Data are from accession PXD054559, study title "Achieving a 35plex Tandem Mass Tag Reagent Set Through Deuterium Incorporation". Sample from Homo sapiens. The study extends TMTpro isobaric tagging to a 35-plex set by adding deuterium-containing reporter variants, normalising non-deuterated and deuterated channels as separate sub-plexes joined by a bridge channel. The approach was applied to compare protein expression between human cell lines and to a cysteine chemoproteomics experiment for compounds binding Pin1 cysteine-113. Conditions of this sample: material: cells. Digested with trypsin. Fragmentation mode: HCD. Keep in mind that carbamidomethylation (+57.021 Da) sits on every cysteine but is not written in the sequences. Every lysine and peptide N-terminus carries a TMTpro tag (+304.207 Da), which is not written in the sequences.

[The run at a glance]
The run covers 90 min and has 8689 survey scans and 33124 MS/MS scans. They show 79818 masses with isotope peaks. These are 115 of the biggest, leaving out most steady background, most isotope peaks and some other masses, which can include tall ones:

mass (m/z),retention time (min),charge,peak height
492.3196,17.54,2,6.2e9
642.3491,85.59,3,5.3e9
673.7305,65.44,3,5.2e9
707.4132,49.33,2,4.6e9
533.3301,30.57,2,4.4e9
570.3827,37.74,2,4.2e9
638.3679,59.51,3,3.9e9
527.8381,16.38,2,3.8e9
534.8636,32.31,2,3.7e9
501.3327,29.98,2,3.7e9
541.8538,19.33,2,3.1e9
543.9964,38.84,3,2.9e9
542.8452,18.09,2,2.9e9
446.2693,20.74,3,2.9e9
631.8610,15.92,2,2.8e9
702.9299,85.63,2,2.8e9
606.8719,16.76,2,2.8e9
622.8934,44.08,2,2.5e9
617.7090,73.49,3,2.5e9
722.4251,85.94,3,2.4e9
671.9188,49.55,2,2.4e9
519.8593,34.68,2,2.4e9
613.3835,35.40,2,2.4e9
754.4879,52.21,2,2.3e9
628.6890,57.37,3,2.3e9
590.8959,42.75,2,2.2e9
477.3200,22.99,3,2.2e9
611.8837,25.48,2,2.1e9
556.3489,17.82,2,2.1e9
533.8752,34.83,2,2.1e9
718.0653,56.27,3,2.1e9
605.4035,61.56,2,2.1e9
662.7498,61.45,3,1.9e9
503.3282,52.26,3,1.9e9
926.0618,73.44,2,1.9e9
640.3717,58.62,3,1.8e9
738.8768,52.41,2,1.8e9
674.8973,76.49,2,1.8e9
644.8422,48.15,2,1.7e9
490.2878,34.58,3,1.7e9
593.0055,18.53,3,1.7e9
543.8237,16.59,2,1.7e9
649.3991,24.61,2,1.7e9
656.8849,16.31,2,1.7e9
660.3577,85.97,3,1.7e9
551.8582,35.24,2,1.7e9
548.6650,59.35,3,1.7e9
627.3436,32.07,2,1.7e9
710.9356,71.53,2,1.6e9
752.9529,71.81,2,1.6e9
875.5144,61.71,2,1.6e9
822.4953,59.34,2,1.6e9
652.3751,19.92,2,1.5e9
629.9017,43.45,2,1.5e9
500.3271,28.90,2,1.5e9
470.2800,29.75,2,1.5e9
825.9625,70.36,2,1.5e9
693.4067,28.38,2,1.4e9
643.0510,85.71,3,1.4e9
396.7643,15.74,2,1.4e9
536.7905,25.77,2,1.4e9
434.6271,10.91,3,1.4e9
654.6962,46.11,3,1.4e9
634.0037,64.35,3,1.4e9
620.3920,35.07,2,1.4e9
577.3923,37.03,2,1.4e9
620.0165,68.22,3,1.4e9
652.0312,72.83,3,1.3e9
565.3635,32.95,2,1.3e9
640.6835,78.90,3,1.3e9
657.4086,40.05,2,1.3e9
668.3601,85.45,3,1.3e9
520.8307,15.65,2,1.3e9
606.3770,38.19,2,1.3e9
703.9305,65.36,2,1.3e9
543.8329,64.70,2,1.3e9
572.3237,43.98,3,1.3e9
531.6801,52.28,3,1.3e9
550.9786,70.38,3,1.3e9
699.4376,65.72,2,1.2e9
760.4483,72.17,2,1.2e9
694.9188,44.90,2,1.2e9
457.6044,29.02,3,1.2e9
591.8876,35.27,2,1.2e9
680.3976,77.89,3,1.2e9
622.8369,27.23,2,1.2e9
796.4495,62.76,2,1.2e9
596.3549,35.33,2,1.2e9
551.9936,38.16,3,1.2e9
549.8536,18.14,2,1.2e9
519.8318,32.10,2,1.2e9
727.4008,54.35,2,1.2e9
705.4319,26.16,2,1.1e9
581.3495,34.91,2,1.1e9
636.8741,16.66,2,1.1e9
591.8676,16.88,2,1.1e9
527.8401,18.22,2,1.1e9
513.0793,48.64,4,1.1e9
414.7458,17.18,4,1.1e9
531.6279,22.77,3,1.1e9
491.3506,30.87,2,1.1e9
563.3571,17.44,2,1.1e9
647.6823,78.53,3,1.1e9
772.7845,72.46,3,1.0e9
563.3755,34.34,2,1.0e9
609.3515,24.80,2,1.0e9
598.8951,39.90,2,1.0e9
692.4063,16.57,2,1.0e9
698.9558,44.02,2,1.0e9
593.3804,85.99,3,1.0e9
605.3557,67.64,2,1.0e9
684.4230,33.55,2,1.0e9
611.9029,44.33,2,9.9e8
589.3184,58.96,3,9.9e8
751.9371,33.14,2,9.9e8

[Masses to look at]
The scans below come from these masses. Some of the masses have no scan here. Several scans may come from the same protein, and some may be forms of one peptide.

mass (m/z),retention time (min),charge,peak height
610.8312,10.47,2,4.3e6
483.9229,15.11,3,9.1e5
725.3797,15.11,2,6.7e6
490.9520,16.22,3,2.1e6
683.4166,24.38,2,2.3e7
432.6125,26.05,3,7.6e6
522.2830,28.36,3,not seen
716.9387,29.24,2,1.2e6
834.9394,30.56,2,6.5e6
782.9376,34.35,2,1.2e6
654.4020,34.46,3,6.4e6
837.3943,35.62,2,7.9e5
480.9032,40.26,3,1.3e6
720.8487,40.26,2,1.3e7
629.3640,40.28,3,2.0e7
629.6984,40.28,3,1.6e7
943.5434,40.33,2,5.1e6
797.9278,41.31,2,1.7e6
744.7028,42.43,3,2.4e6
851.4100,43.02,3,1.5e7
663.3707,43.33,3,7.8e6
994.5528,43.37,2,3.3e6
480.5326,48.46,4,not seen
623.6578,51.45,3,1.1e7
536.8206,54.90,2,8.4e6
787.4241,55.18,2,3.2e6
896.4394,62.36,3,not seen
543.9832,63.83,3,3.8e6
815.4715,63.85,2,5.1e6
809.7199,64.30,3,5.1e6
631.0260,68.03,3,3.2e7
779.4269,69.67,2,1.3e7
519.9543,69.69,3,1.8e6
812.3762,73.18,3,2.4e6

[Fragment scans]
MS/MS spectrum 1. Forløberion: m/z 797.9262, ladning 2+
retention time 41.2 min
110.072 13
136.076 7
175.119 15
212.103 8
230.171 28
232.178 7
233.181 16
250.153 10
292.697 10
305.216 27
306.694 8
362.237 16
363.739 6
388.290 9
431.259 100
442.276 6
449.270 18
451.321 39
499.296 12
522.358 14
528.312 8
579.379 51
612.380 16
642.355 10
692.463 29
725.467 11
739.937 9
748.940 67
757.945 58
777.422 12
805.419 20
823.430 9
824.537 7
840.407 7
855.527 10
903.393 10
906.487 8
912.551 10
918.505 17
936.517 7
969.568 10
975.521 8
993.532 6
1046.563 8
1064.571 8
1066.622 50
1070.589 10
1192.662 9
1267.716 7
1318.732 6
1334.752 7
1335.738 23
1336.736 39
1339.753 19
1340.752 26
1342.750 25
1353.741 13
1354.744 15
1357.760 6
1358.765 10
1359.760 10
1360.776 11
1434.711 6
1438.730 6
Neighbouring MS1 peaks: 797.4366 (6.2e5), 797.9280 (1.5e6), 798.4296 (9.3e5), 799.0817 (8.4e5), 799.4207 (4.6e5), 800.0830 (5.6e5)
What each peak is: b2-H3PO4 431.259, prec-H3PO4 2+ 748.940, y3 579.379, y8 1066.622, y1 451.321, y4 692.463, tag ion 305.216, b6-H3PO4 805.419, b7-H3PO4 918.505, b1 362.237, y2 522.358, y6 912.551, b5-H3PO4 642.355, b6 903.393, y5 855.527, y7 969.568, b9-H3PO4 1046.563, b3-H3PO4 528.312, PGG internal 212.103, b8-H3PO4 975.521, imm Y 136.076
Proposed peptide: GS(+79.97)PGGYLGAK
P(correct): 99%
Protein: Glycylpeptide N-tetradecanoyltransferase 2 (NMT2, O60551)

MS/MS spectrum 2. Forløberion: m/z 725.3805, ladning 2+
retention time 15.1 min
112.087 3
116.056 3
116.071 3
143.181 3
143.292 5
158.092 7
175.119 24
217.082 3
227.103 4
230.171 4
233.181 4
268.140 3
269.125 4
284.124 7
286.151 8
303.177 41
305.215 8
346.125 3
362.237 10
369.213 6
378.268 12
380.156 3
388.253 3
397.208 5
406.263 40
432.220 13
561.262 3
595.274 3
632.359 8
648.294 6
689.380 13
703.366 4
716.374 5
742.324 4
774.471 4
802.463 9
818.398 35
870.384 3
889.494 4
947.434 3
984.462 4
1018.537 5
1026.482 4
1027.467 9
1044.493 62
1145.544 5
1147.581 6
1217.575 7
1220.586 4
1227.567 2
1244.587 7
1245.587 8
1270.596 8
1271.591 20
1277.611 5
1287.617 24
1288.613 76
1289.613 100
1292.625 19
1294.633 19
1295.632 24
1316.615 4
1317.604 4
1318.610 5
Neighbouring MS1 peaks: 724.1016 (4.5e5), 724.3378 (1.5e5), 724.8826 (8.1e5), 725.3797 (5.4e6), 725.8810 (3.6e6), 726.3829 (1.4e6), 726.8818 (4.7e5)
What each peak is: y9 1044.493, y2 303.177, b1 406.263, y7 818.398, y1 175.119, y3 432.220, b4 689.380, a1 378.268, y9-NH3 1027.467, b5 802.463, b3 632.359, tag ion 305.215, y2-NH3 286.151, PEG internal 284.124, y1-NH3 158.092, y5 648.294, b8 1147.581, PEGI internal 397.208, b7 1018.537, prec-H2O 2+ 716.374, PE internal 227.103, y9-H2O 1026.482, a5 774.471, b6 889.494, y8 947.434, y4 561.262, SE internal 217.082, SEE internal 346.125, imm R-NH3 112.087
Proposed peptide: TPEGISEEQR
P(correct): 99%
Protein: Pleckstrin homology-like domain family B member 2 (PHLDB2, Q86SQ0)

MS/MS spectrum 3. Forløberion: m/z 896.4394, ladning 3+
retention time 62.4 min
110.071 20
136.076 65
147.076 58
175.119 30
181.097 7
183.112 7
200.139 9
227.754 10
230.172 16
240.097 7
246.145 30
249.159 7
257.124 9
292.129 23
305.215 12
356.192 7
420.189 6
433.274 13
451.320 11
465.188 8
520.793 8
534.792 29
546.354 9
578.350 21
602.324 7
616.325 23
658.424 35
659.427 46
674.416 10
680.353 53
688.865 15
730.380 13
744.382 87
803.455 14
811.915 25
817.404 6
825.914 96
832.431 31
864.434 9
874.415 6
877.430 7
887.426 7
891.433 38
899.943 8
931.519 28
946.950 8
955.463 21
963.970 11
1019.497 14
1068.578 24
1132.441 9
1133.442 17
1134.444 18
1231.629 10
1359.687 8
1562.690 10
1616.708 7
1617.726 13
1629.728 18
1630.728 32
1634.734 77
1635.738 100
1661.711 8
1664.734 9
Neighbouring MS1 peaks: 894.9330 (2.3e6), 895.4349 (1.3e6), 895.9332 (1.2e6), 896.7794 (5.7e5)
What each peak is: b10 2+ 825.914, b9 2+ 744.382, imm Y 136.076, y1 147.076, b8 2+ 680.353, b11 2+ 891.433, y2 246.145, b6 2+ 534.792, b5 931.519, b6 1068.578, YQ internal 292.129, b7 2+ 616.325, b12 2+ 955.463, imm H 110.071, b13 2+ 1019.497, b4 803.455, b1 433.274, tag ion 305.215, b7 1231.629, b3 674.416, QQ internal 257.124, b2 546.354, b12-NH3 2+ 946.950, b8 1359.687, y3-H2O 356.192, b10-NH3 2+ 817.404, YQQ internal 420.189
Proposed peptide: QLQEQHYQQYMQQLYQVQ
P(correct): 90%
Protein: Golgi resident protein GCP60 (ACBD3, Q9H3P7)

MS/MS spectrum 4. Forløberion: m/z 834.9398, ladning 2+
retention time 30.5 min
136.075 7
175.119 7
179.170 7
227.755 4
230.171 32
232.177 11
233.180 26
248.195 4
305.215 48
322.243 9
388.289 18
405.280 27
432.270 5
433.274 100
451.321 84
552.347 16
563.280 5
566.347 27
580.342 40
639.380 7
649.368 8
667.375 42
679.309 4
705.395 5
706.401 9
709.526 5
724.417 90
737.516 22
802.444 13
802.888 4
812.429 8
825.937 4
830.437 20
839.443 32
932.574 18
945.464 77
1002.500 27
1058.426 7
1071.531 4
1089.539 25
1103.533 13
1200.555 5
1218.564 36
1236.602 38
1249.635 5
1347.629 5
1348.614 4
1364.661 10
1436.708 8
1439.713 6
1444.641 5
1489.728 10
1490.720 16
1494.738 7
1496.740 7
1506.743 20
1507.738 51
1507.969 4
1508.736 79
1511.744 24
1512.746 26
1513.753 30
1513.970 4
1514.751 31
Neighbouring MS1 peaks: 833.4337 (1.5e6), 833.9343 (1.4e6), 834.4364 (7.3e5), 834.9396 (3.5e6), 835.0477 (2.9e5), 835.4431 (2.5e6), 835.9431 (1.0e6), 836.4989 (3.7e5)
What each peak is: b1 433.274, y4 724.417, y1 451.321, b5 945.464, tag ion 305.215, b3 667.375, b2 580.342, y8 1236.602, b8 1218.564, y5 839.443, a1 405.280, y2 566.347, y7 1089.539, b4 830.437, a2 552.347, a4 802.444, b7 1103.533, y4-H2O 706.401, b4-H2O 812.429, b3-H2O 649.368, imm Y 136.075, a3 639.380, b8-H2O 1200.555, y7-H2O 1071.531, prec-H2O 2+ 825.937
Proposed peptide: QFSYDGTDK
P(correct): 99%
Protein: Pleckstrin homology-like domain family B member 2 (PHLDB2, Q86SQ0)

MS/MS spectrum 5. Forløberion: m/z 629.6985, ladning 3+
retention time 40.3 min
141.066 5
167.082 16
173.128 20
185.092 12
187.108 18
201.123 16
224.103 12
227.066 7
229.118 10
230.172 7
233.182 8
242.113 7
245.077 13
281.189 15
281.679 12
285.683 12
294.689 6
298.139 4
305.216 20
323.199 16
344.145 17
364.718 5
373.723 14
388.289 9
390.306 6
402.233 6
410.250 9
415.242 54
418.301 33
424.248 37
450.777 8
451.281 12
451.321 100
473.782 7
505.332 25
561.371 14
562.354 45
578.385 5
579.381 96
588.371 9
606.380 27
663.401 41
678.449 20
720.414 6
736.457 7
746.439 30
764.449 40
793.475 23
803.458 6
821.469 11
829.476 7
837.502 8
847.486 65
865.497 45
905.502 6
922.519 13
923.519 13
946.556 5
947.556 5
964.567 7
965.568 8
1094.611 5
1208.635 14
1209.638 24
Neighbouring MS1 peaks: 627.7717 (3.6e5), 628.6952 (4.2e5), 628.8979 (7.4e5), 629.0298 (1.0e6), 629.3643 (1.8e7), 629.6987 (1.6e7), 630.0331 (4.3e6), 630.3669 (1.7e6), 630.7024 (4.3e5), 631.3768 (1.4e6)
What each peak is: y1 451.321, y2 579.381, b6-H2O 847.486, y2-NH3 562.354, b6 865.497, b4 663.401, b5 764.449, b1 418.301, b5-H2O 746.439, b3 606.380, b2 505.332, b9 isotope 1209.638, y4 793.475, y3 678.449, TV-CO internal 173.128, tag ion 305.216, VED internal 344.145, TV internal 201.123, b9 1208.635, y2-H2O 561.371, ED internal 245.077, y5 isotope 923.519, y5 922.519, y2-NH3 2+ 281.679, VE internal 229.118, b3-H2O 588.371, b7 isotope 965.568, a6 837.502, b7 964.567, a5 736.457, ED-H2O internal 227.066, a1 390.306, b7-H2O isotope 947.556, a3 578.385, b7-H2O 946.556
Proposed peptide: LSTGTTVEDVQK via the M+1 peak
P(correct): 99%
Protein: Pleckstrin homology-like domain family B member 2 (PHLDB2, Q86SQ0)

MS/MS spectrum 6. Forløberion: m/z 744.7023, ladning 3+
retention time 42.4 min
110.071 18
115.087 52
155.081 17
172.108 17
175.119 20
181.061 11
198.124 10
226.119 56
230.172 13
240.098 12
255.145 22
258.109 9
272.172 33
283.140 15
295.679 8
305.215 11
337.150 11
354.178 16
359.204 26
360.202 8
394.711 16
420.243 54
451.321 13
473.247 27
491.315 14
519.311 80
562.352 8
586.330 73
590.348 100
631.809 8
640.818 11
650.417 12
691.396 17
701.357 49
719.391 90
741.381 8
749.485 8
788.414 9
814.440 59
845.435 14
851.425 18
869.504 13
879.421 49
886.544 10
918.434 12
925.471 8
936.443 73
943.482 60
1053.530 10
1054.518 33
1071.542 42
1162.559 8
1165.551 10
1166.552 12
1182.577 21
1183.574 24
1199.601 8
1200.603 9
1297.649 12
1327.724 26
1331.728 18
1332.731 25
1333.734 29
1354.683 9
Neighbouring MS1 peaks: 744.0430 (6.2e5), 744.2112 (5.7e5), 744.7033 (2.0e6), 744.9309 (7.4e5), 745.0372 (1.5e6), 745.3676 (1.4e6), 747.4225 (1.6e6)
What each peak is: b3 590.348, b4 719.391, b2 519.311, b6 936.443, y5 586.330, y8 943.482, y7 814.440, PQ internal 226.119, b1 420.243, y6 701.357, b5 879.421, y9 1071.542, y2 272.172, y9-NH3 1054.518, y4 473.247, y3 359.204, y10-NH3 isotope 1183.574, y2-NH3 255.145, y10-NH3 1182.577, y1 175.119, a5 851.425, GP internal 155.081, a4 691.396, PQQ internal 354.178, GPQ internal 283.140, a2 491.315, QE-H2O internal 240.098, b6-H2O 918.434, tag ion 305.215, y9-H2O 1053.530, PQ-CO internal 198.124, y10 isotope 1200.603, QE internal 258.109, y8-H2O 925.471, y10 1199.601, a3 562.352
Proposed peptide: DVAECGPQQELDLNSPR
P(correct): 99%
Protein: Mini-chromosome maintenance complex-binding protein (MCMBP, Q9BTE3)

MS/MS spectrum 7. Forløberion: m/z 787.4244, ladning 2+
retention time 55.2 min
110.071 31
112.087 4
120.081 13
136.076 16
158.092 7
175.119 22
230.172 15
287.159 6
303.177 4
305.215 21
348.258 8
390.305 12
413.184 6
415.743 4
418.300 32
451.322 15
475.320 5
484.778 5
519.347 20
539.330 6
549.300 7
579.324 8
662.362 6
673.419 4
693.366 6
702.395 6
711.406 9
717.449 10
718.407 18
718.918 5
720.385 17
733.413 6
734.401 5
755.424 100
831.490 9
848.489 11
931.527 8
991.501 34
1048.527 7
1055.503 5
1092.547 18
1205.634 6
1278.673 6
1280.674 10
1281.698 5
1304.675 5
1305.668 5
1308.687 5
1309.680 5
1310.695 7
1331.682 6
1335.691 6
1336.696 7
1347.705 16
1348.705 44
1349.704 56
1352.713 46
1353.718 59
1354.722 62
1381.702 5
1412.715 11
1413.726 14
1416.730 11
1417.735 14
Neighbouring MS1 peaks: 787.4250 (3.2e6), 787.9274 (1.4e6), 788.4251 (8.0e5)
What each peak is: prec-CH4SO 2+ 755.424, y9-CH4SO 991.501, b1 418.300, y1 175.119, tag ion 305.215, b2 519.347, y10-CH4SO 1092.547, imm Y 136.076, a1 390.305, b5 848.489, b4 717.449, b6-CH4SO 931.527, y5 579.324, y1-NH3 158.092, y6-CH4SO 662.362, y9 1055.503, imm R-NH3 112.087, y3 303.177
Proposed peptide: LTPTMM(+15.99)LYAGR
P(correct): 95%
Protein: Branched-chain alpha-ketoacid dehydrogenase kinase (BCKDK, O14874)

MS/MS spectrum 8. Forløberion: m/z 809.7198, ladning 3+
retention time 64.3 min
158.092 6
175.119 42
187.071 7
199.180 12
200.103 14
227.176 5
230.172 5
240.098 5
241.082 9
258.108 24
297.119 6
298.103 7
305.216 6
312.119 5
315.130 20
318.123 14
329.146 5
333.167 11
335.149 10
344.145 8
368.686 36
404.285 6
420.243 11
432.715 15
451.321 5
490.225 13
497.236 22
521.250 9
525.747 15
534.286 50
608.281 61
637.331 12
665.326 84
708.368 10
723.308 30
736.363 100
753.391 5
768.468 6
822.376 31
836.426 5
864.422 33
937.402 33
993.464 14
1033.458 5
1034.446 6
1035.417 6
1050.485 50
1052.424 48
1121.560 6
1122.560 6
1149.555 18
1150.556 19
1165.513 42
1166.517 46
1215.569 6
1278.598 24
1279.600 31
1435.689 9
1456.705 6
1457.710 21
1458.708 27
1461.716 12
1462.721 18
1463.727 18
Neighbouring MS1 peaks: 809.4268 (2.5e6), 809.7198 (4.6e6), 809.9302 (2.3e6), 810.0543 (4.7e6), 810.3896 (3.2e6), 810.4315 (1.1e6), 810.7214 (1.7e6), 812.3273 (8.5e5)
What each peak is: b4 736.363, b3 665.326, y5 608.281, b7 1050.485, b2 534.286, y9 1052.424, y10 isotope 1166.517, y1 175.119, y10 1165.513, y8 937.402, b5 864.422, y7 822.376, y11 isotope 1279.600, y6 723.308, y11 1278.598, QE internal 258.108, QEG internal 315.130, b8 isotope 1150.556, b8 1149.555, y2-NH3 318.123, AQ internal 200.103, b6 993.464, a3 637.331, IL-CO internal 199.180, b1 420.243, y2 335.149, a4 708.368, y4 521.250, LDD internal 344.145, EG internal 187.071, tag ion 305.216, a8 isotope 1122.560, a8 1121.560, QEG-H2O internal 297.119, y1-NH3 158.092, a5 836.426, IL internal 227.176, AQE internal 329.146, b7-NH3 1033.458, QE-H2O internal 240.098
Proposed peptide: DNMAQEGVILDDVDSSVCR
P(correct): 99%
Protein: N-terminal Xaa-Pro-Lys N-methyltransferase 1 (NTMT1, Q9BV86)

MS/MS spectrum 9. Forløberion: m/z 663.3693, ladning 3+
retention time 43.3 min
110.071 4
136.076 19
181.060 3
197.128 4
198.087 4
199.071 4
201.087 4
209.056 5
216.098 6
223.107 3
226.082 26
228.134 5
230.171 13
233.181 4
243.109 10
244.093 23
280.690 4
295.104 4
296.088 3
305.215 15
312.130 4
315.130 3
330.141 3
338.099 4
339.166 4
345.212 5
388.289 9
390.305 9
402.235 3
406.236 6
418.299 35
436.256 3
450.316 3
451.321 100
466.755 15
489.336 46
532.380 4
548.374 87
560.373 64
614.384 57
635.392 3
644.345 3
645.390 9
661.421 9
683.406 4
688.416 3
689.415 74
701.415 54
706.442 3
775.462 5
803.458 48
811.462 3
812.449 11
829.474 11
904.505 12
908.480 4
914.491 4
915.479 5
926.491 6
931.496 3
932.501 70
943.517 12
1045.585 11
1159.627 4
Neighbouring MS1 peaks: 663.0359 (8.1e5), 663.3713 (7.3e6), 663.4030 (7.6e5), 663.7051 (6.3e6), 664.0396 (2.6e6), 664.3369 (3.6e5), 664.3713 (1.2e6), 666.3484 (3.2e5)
What each peak is: y1 451.321, b4 689.415, b6 932.501, b3 560.373, y2 614.384, y3 701.415, b5 803.458, b2 489.336, b1 418.299, EN-H2O internal 226.082, EN internal 244.093, imm Y 136.076, tag ion 305.215, a6 904.505, y5 943.517, y4 829.474, y4-NH3 812.449, b7 1045.585, NQ internal 243.109, a1 390.305, a4 661.421, y5-NH3 926.491, QS internal 216.098, y4-H2O 2+ 406.236, b6-NH3 915.479, a5 775.462, LN internal 228.134, b8 1159.627, b6-H2O 914.491, QS-H2O internal 198.087, y3-H2O 683.406, a3 532.380, AE internal 201.087, NQS-H2O internal 312.130, y4-H2O 811.462, AEN internal 315.130, NQS internal 330.141
Proposed peptide: IAAENELNQSYK
P(correct): 99%
Protein: Importin-8 (IPO8, O15397)

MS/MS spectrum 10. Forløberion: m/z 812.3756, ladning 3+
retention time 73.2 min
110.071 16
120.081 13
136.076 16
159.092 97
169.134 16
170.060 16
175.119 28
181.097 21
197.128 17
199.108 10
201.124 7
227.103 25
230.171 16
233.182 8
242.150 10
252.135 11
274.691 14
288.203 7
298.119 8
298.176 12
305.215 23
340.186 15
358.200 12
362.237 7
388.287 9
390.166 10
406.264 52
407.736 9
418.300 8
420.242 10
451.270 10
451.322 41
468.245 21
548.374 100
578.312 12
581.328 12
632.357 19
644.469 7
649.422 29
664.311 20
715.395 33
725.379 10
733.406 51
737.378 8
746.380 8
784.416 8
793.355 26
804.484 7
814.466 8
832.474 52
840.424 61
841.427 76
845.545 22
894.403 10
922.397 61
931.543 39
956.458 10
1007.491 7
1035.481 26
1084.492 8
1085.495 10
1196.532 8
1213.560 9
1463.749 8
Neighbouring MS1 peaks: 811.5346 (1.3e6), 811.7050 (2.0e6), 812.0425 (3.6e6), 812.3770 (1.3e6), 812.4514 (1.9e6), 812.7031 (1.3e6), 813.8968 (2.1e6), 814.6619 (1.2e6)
What each peak is: imm W 159.092, y6 isotope 841.427, b5 922.397, y6 840.424, y1 175.119, b4 793.355, b6 1035.481, tag ion 305.215, b3 664.311, imm Y 136.076, y8 isotope 1085.495, a5 894.403, b1 420.242, PYE internal 390.166, y3 451.270, y8 1084.492, y2 288.203, a6 1007.491
Proposed peptide: DEDEELWQEDPYEYIR via the M+2 peak
P(correct): 99%
Protein: Importin-8 (IPO8, O15397)

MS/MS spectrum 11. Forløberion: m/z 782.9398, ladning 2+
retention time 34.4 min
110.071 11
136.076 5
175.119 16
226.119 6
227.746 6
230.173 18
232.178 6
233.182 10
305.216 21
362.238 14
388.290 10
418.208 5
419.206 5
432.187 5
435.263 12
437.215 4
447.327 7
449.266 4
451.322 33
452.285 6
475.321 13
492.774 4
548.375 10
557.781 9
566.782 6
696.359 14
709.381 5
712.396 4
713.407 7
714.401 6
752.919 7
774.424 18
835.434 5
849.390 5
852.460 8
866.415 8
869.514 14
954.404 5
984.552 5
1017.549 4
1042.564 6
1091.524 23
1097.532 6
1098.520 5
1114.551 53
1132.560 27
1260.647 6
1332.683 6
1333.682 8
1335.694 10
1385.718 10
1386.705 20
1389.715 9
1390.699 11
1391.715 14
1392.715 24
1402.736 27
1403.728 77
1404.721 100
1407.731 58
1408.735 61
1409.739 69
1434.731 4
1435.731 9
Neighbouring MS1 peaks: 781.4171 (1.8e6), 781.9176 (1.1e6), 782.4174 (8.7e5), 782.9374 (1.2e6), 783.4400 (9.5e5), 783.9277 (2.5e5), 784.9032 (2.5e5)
What each peak is: b6 1114.551, y1 451.322, tag ion 305.216, prec-NH3 2+ 774.424, y4 869.514, b3 696.359, y4 2+ 435.263, b6 2+ 557.781, b4 852.460, y3 713.407, b1 452.285, b6-NH3 1097.532, b4-NH3 835.434, y5 984.552, y5 2+ 492.774
Proposed peptide: FEDRFDK
P(correct): 90%
Protein: Transmembrane 9 superfamily member 3 (TM9SF3, Q9HD45)

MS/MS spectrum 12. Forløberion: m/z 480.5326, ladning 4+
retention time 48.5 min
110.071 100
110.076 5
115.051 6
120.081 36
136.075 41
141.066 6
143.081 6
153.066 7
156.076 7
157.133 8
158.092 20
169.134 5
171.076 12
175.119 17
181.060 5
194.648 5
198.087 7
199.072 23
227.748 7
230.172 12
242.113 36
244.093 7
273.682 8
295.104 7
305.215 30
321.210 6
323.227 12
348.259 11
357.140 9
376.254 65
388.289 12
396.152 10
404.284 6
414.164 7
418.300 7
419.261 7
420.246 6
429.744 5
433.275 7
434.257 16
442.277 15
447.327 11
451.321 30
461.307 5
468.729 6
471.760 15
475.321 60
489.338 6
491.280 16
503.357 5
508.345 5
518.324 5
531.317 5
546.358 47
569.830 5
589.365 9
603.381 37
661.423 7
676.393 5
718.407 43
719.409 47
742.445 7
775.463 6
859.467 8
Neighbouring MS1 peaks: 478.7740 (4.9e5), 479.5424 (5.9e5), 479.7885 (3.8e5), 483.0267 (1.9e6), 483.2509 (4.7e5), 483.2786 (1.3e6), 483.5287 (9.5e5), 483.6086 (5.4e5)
What each peak is: none
Proposed peptide: unidentified

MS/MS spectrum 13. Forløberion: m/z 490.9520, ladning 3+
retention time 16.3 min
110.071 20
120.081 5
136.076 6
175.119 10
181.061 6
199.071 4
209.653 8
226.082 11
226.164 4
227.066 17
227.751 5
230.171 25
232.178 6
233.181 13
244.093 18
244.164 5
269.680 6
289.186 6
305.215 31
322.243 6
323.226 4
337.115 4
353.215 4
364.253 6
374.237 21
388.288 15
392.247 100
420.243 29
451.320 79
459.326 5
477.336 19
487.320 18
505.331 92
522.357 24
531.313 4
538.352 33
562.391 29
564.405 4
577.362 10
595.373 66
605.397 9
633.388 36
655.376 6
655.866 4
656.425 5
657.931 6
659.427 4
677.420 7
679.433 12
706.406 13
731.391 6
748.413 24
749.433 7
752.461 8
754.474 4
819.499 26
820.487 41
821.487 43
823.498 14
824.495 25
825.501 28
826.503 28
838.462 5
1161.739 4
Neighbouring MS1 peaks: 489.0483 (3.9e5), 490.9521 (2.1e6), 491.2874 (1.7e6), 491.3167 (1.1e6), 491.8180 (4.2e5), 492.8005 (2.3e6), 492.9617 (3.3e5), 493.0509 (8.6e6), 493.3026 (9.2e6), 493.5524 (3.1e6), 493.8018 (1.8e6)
What each peak is: b1 392.247, b2 505.331, y1 451.320, y3 595.373, b3 633.388, y2 538.352, tag ion 305.215, b4 748.413, a2 477.336, b2-H2O 487.320, QD internal 244.093, y4-NH3 706.406, y3-H2O 577.362, a3 605.397, y3-H2O 2+ 289.186, b4-NH3 731.391, a1 364.253, y2 2+ 269.680, y5 838.462, y1 2+ 226.164, y4-H2O 2+ 353.215
Proposed peptide: SLQDQGSK
P(correct): 99%
Protein: Protein Hook homolog 3 (HOOK3, Q86VS8)

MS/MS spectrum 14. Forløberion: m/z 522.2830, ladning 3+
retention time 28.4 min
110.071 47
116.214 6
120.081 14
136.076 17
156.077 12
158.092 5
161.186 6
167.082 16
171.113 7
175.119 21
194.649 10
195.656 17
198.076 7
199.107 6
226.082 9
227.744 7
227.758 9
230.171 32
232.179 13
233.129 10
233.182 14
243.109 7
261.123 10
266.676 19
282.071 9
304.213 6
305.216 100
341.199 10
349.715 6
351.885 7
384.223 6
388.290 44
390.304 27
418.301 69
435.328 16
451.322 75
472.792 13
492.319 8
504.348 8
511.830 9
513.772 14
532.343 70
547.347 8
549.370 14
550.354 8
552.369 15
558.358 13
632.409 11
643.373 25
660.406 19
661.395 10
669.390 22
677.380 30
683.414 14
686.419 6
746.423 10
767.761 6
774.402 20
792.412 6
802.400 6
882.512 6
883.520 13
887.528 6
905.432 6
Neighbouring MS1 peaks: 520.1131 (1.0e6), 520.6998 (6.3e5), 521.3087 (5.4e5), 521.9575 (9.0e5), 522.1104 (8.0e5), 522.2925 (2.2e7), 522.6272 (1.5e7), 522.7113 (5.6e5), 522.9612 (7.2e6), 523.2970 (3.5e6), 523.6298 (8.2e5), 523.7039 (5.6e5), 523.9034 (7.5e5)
What each peak is: none
Proposed peptide: unassigned

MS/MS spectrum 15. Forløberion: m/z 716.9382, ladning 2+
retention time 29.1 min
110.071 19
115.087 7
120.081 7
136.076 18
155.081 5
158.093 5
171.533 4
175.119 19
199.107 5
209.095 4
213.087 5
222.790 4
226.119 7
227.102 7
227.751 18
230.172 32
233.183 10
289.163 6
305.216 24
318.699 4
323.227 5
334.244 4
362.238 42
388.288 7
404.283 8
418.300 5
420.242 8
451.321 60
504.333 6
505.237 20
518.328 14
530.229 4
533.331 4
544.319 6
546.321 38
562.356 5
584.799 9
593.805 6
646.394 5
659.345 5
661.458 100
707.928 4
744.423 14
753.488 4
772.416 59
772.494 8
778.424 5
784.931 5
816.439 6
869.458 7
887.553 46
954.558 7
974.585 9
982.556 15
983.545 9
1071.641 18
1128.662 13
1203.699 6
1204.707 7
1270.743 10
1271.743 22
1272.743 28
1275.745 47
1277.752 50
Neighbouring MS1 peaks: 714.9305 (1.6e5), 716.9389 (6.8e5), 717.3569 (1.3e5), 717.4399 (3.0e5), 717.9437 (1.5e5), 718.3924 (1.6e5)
What each peak is: y3 661.458, y1 451.321, b5 772.416, y5 887.553, b1 362.238, b3 546.321, tag ion 305.216, y7 1071.641, b7 982.556, a3 518.328, a5 744.423, y6 974.585, y4-H2O 772.494, a7 954.558, PE internal 227.102, PE-CO internal 199.107, prec-H2O 2+ 707.928, a1 334.244
Proposed peptide: GPSPEPLK
P(correct): 99%
Protein: Centromere protein I (CENPI, Q92674)

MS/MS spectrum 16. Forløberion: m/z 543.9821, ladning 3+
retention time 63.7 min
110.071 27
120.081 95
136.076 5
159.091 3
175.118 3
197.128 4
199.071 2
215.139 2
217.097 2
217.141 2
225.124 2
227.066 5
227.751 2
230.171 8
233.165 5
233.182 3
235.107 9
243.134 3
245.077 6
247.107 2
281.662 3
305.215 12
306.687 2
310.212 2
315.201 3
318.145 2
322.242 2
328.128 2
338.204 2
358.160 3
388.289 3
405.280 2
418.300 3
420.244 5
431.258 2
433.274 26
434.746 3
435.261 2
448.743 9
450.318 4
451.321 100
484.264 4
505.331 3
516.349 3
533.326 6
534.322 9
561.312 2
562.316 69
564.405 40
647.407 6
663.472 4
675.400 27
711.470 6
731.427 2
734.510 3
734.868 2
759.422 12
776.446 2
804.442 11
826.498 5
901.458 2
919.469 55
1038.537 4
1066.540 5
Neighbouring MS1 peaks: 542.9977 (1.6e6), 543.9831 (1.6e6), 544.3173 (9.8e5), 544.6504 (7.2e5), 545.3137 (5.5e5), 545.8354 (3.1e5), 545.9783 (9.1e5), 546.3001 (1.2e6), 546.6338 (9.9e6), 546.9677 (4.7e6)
What each peak is: y1 451.321, imm F 120.081, b2 562.316, b5 919.469, y2 564.405, b3 675.400, b1 433.274, tag ion 305.215, b4 804.442, a2 534.322, y3 711.470, a3 647.407, ED internal 245.077, ED-H2O internal 227.066, y4 826.498, b6 1066.540, a6 1038.537, EL internal 243.134, LED internal 358.160, a1 405.280, EL-CO internal 215.139, a4 776.446, b5-H2O 901.458, EL-H2O internal 225.124
Proposed peptide: QELEDFIK
P(correct): 99%
Protein: Rab GTPase-binding effector protein 1 (RABEP1, Q15276)

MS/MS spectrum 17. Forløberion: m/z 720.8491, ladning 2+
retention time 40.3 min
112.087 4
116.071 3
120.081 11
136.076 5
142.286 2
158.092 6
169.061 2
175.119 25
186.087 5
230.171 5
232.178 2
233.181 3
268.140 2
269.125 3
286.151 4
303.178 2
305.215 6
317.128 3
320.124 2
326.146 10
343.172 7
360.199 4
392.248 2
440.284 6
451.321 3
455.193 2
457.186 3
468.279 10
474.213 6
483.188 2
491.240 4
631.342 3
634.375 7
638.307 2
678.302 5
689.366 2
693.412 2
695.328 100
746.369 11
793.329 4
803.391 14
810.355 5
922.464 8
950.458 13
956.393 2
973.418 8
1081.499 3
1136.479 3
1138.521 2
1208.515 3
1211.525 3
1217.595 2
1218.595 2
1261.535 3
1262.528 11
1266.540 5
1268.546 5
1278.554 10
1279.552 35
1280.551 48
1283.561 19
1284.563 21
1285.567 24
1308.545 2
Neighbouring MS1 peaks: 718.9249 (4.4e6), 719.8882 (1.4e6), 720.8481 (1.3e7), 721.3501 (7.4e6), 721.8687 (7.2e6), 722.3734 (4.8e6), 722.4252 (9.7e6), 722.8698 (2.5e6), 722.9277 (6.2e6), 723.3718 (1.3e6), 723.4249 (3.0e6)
What each peak is: y6 695.328, y1 175.119, b4 803.391, b5 950.458, b3 746.369, imm F 120.081, b1 468.279, a5 922.464, y8 973.418, y3-NH3 343.172, tag ion 305.215, y4-NH3 474.213, y1-NH3 158.092, a1 440.284, y7 810.355, imm Y 136.076, GQ internal 186.087, y6-NH3 678.302, y3 360.199, imm R-NH3 112.087, y2-NH3 286.151, y7-NH3 793.329, y4 491.240, b2 631.342, b6 1081.499, MGQ internal 317.128, DGF internal 320.124, b7 1138.521, y5 638.307, y8-NH3 956.393, y2 303.178, YDGF internal 483.188
Proposed peptide: YYDGFMGQR
P(correct): 99%
Protein: Regulatory-associated protein of mTOR (RPTOR, Q8N122)

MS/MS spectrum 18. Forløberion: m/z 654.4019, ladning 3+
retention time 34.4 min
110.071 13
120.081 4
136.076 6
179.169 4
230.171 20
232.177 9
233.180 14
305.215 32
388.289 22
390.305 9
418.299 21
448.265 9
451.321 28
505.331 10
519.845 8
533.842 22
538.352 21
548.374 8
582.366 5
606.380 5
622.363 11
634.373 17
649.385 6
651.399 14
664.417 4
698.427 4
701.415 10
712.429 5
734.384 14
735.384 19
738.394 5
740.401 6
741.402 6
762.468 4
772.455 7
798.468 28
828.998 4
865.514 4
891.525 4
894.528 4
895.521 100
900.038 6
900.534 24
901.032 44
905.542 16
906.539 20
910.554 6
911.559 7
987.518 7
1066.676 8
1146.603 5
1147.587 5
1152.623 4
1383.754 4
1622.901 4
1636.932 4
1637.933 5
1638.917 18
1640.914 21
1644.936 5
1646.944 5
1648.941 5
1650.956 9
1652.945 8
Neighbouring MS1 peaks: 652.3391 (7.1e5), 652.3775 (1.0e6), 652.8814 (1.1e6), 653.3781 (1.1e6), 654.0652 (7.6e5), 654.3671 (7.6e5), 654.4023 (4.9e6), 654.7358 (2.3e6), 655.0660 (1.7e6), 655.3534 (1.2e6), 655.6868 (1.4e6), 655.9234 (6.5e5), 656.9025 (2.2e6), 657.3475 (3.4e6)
What each peak is: y5 895.521, tag ion 305.215, y1 451.321, y4 798.468, b4 2+ 533.842, b1 418.299, y2 538.352, b3 634.373, b2 505.331, y3 701.415, a1 390.305, y5 2+ 448.265, b4 1066.676, y8 2+ 772.455, imm Y 136.076, SEK internal 649.385, a3 606.380, b7 2+ 712.429, b5 2+ 582.366, y6 2+ 664.417
Proposed peptide: LSEKPPYSK
P(correct): 99%
Protein: Pleckstrin homology-like domain family B member 2 (PHLDB2, Q86SQ0)

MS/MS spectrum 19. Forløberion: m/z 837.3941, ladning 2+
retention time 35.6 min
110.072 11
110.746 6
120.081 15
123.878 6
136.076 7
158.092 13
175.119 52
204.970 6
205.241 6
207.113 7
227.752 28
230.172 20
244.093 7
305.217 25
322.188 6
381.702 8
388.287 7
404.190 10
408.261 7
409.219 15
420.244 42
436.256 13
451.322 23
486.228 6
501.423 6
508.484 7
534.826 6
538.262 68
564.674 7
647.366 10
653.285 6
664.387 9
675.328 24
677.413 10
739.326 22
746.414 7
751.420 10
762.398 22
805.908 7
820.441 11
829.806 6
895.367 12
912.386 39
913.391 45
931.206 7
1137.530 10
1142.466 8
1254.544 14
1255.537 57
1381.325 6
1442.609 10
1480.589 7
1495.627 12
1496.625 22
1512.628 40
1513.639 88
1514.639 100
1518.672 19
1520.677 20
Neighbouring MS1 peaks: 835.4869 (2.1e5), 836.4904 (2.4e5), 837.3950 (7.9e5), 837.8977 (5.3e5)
What each peak is: y4 538.262, y1 175.119, y7 isotope 913.391, b1 420.244, y7 912.386, tag ion 305.217, b4 762.398, y3 409.219, imm F 120.081, y10 1254.544, y1-NH3 158.092, y7-NH3 895.367, b3 647.366, y5 653.285, y2 322.188
Proposed peptide: DINDQMDESFR
P(correct): 99%
Protein: Pleckstrin homology-like domain family B member 2 (PHLDB2, Q86SQ0)

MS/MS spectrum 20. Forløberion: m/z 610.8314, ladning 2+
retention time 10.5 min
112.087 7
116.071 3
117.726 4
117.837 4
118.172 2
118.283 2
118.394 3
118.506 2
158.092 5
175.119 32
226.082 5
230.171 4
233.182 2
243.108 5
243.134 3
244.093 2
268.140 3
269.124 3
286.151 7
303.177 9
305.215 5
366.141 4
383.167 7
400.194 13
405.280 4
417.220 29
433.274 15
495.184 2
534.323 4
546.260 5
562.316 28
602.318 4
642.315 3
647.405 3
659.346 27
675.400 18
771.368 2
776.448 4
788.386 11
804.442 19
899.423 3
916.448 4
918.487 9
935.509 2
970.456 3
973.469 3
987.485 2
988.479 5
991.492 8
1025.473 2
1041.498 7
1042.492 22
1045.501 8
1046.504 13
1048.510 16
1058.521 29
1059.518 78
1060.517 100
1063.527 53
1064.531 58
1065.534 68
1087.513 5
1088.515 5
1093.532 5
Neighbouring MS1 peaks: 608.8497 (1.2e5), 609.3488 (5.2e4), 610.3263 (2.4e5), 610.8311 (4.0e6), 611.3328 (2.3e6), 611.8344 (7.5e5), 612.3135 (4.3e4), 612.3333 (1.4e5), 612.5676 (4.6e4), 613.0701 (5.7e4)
What each peak is: y1 175.119, y3 417.220, b2 562.316, y5 659.346, b4 804.442, b3 675.400, b1 433.274, y3-NH3 400.194, y6 788.386, y2 303.177, b5 918.487, y2-NH3 286.151, imm R-NH3 112.087, y4 546.260, y1-NH3 158.092, tag ion 305.215, a2 534.323, a4 776.448, prec-NH3 2+ 602.318, a1 405.280, a3 647.405, y5-NH3 642.315, y6-NH3 771.368
Proposed peptide: QELENQR
P(correct): 99%
Protein: Switch-associated protein 70 (SWAP70, Q9UH65)

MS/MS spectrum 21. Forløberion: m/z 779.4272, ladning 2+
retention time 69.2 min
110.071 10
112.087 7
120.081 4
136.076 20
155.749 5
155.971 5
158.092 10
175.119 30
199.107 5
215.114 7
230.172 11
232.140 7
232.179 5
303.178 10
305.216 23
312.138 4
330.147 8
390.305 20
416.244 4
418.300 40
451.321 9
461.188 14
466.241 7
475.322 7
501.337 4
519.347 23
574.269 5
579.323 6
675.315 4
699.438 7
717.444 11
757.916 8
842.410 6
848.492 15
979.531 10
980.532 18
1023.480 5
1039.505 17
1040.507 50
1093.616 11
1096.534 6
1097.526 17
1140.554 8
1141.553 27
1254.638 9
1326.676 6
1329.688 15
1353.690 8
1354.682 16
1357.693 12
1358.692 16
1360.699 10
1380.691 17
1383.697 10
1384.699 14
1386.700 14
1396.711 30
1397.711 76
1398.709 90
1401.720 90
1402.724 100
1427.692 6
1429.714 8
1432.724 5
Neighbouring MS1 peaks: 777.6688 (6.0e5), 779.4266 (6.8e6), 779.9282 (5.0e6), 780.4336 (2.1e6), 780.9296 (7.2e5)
Against scan 7, the neutral mass is about 15.99 Da lighter. Shared peaks include that scan's b1, b2, b4, b5, y1, y3 and y5. Shifted by that mass: that scan's y9 to 1039.505.
What each peak is: b1 418.300, y1 175.119, tag ion 305.216, b2 519.347, a1 390.305, imm Y 136.076, y9 1039.505, b5 848.492, PTMM internal 461.188, b4 717.444, b6 979.531, y3 303.178, y1-NH3 158.092, y10 1140.554, PTM internal 330.147, b4-H2O 699.438, y2-NH3 215.114, y2 232.140, y4 466.241, imm R-NH3 112.087, y5 579.323, PTMML internal 574.269, PTM-H2O internal 312.138, b2-H2O 501.337
Proposed peptide: LTPTMMLYAGR
P(correct): 99%
Protein: Branched-chain alpha-ketoacid dehydrogenase kinase (BCKDK, O14874)

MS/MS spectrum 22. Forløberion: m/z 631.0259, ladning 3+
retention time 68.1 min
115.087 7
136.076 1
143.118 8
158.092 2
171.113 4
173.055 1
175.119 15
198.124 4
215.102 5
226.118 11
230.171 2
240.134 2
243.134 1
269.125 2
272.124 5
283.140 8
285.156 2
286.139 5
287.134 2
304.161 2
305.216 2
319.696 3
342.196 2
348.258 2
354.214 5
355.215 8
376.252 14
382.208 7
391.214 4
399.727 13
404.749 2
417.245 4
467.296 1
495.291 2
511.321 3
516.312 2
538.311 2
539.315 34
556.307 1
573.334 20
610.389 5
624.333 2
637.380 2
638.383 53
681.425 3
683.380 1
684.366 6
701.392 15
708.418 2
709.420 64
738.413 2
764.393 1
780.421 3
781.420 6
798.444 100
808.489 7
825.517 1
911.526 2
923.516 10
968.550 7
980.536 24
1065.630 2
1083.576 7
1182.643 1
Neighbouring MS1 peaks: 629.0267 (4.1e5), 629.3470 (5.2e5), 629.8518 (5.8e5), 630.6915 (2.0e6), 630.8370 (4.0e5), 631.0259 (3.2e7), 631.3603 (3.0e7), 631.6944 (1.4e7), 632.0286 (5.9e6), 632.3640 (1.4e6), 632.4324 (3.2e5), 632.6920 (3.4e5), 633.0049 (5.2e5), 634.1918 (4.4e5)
What each peak is: y7 798.444, b4 709.420, b3 638.383, b2 539.315, b7 980.536, y5 573.334, y6 701.392, y1 175.119, b1 376.252, y7 2+ 399.727, PQ internal 226.118, b6 923.516, PQG internal 283.140, VA-CO internal 143.118, y9 968.550, PQGV internal 382.208, y10 1083.576, b5 808.489, y7-NH3 781.420, y6-NH3 684.366, a3 610.389, VDG internal 272.124, VD internal 215.102, AVD internal 286.139, y7-NH3 2+ 391.214, y3 417.245, PQ-CO internal 198.124, VA internal 171.113, a2 511.321, a4 681.425, y2 304.161, PQGVL internal 495.291, y6-H2O 2+ 342.196, PQGVLE internal 624.333, a1 348.258, y1-NH3 158.092, tag ion 305.216, QGV internal 285.156, y2-NH3 287.134, y4 516.312, y8 911.526, LE internal 243.134, y6-H2O 683.380, imm Y 136.076, y11 1182.643, DG internal 173.055, y5-NH3 556.307
Proposed peptide: AYVAVDGIPQGVLER
P(correct): 99%
Protein: Beta-galactosidase (GLB1, P16278)

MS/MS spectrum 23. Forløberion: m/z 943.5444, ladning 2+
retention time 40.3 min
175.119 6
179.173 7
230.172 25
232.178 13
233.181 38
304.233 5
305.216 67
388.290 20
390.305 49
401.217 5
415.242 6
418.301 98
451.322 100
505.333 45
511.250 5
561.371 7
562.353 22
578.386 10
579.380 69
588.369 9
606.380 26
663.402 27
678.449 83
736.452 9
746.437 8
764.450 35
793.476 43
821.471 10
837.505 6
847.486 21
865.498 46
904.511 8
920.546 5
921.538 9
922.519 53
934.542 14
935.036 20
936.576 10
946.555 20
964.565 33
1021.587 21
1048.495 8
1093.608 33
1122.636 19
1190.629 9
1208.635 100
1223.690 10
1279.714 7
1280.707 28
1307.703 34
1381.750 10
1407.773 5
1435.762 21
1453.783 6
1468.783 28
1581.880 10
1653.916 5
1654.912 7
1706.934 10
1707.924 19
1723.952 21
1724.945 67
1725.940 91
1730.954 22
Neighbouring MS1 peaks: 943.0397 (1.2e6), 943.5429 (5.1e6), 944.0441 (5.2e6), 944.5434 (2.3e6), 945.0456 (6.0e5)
What each peak is: y1 451.322, b9 1208.635, b1 418.301, y3 678.449, y2 579.380, tag ion 305.216, y5 922.519, a1 390.305, b6 865.498, b2 505.333, y4 793.476, b5 764.450, b10 1307.703, b8 1093.608, b7 964.565, y9 1280.707, y11 1468.783, b4 663.402, b3 606.380, y2-NH3 562.353, b11 1435.762, b6-H2O 847.486, y6 1021.587, prec-NH3 2+ 935.036, b7-H2O 946.555, y7 1122.636, prec-H2O 2+ 934.542, y10 1381.750, a7 936.576, a3 578.386, y8 1223.690, a5 736.452, b9-H2O 1190.629, b3-H2O 588.369, b5-H2O 746.437, y5-H2O 904.511, a10 1279.714, y2-H2O 561.371, a6 837.505, a11 1407.773
Proposed peptide: LSTGTTVEDVQK
P(correct): 99%
Protein: Pleckstrin homology-like domain family B member 2 (PHLDB2, Q86SQ0)

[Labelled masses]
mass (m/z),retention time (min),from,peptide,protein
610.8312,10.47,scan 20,QELENQR,SWAP70
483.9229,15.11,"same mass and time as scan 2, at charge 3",TPEGISEEQR,PHLDB2
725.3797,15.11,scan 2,TPEGISEEQR,PHLDB2
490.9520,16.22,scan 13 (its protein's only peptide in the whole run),SLQDQGSK,HOOK3 (rests on one peptide)
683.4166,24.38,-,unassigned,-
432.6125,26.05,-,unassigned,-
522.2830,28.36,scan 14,unassigned,-
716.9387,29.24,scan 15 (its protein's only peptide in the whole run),GPSPEPLK,CENPI (rests on one peptide)
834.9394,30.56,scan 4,QFSYDGTDK,PHLDB2
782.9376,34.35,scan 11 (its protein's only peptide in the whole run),FEDRFDK,TM9SF3 (rests on one peptide)
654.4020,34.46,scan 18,LSEKPPYSK,PHLDB2
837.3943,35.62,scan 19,DINDQMDESFR,PHLDB2
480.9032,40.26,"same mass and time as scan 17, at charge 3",YYDGFMGQR,RPTOR
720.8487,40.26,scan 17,YYDGFMGQR,RPTOR
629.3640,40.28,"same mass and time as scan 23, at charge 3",LSTGTTVEDVQK,PHLDB2
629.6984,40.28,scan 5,LSTGTTVEDVQK via the M+1 peak,PHLDB2
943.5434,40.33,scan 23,LSTGTTVEDVQK,PHLDB2
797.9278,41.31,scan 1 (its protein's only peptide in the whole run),GS(+79.97)PGGYLGAK,NMT2 (rests on one peptide)
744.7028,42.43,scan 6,DVAECGPQQELDLNSPR,MCMBP
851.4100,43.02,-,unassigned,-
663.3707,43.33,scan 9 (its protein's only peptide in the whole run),IAAENELNQSYK,IPO8 (rests on one peptide)
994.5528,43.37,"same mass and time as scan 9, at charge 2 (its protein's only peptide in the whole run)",IAAENELNQSYK,IPO8 (rests on one peptide)
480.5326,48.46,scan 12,unassigned,-
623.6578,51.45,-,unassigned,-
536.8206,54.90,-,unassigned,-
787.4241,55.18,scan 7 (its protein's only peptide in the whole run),LTPTMM(+15.99)LYAGR,BCKDK (rests on one peptide)
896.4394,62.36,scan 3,QLQEQHYQQYMQQLYQVQ,ACBD3
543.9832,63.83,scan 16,QELEDFIK,RABEP1
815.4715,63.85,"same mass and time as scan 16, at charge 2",QELEDFIK,RABEP1
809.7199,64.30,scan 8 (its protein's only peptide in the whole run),DNMAQEGVILDDVDSSVCR,NTMT1 (rests on one peptide)
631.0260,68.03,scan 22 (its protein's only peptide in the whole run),AYVAVDGIPQGVLER,GLB1 (rests on one peptide)
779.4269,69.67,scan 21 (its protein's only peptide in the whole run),LTPTMMLYAGR,BCKDK (rests on one peptide)
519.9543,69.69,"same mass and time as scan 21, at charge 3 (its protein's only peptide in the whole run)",LTPTMMLYAGR,BCKDK (rests on one peptide)
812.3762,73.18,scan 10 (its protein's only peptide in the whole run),DEDEELWQEDPYEYIR via the M+2 peak,IPO8 (rests on one peptide)

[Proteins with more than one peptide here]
- Scans 2, 4, 5, 18, 19 and 23: 5 peptides of Pleckstrin homology-like domain family B member 2 (PHLDB2, Q86SQ0). These scans cover residues 93-101, 142-150, 467-478, 574-583 and 610-620 of its 1253 residues.
- Scans 9 and 10: 2 peptides of Importin-8 (IPO8, O15397). These scans cover residues 20-31 and 363-378 of its 1037 residues.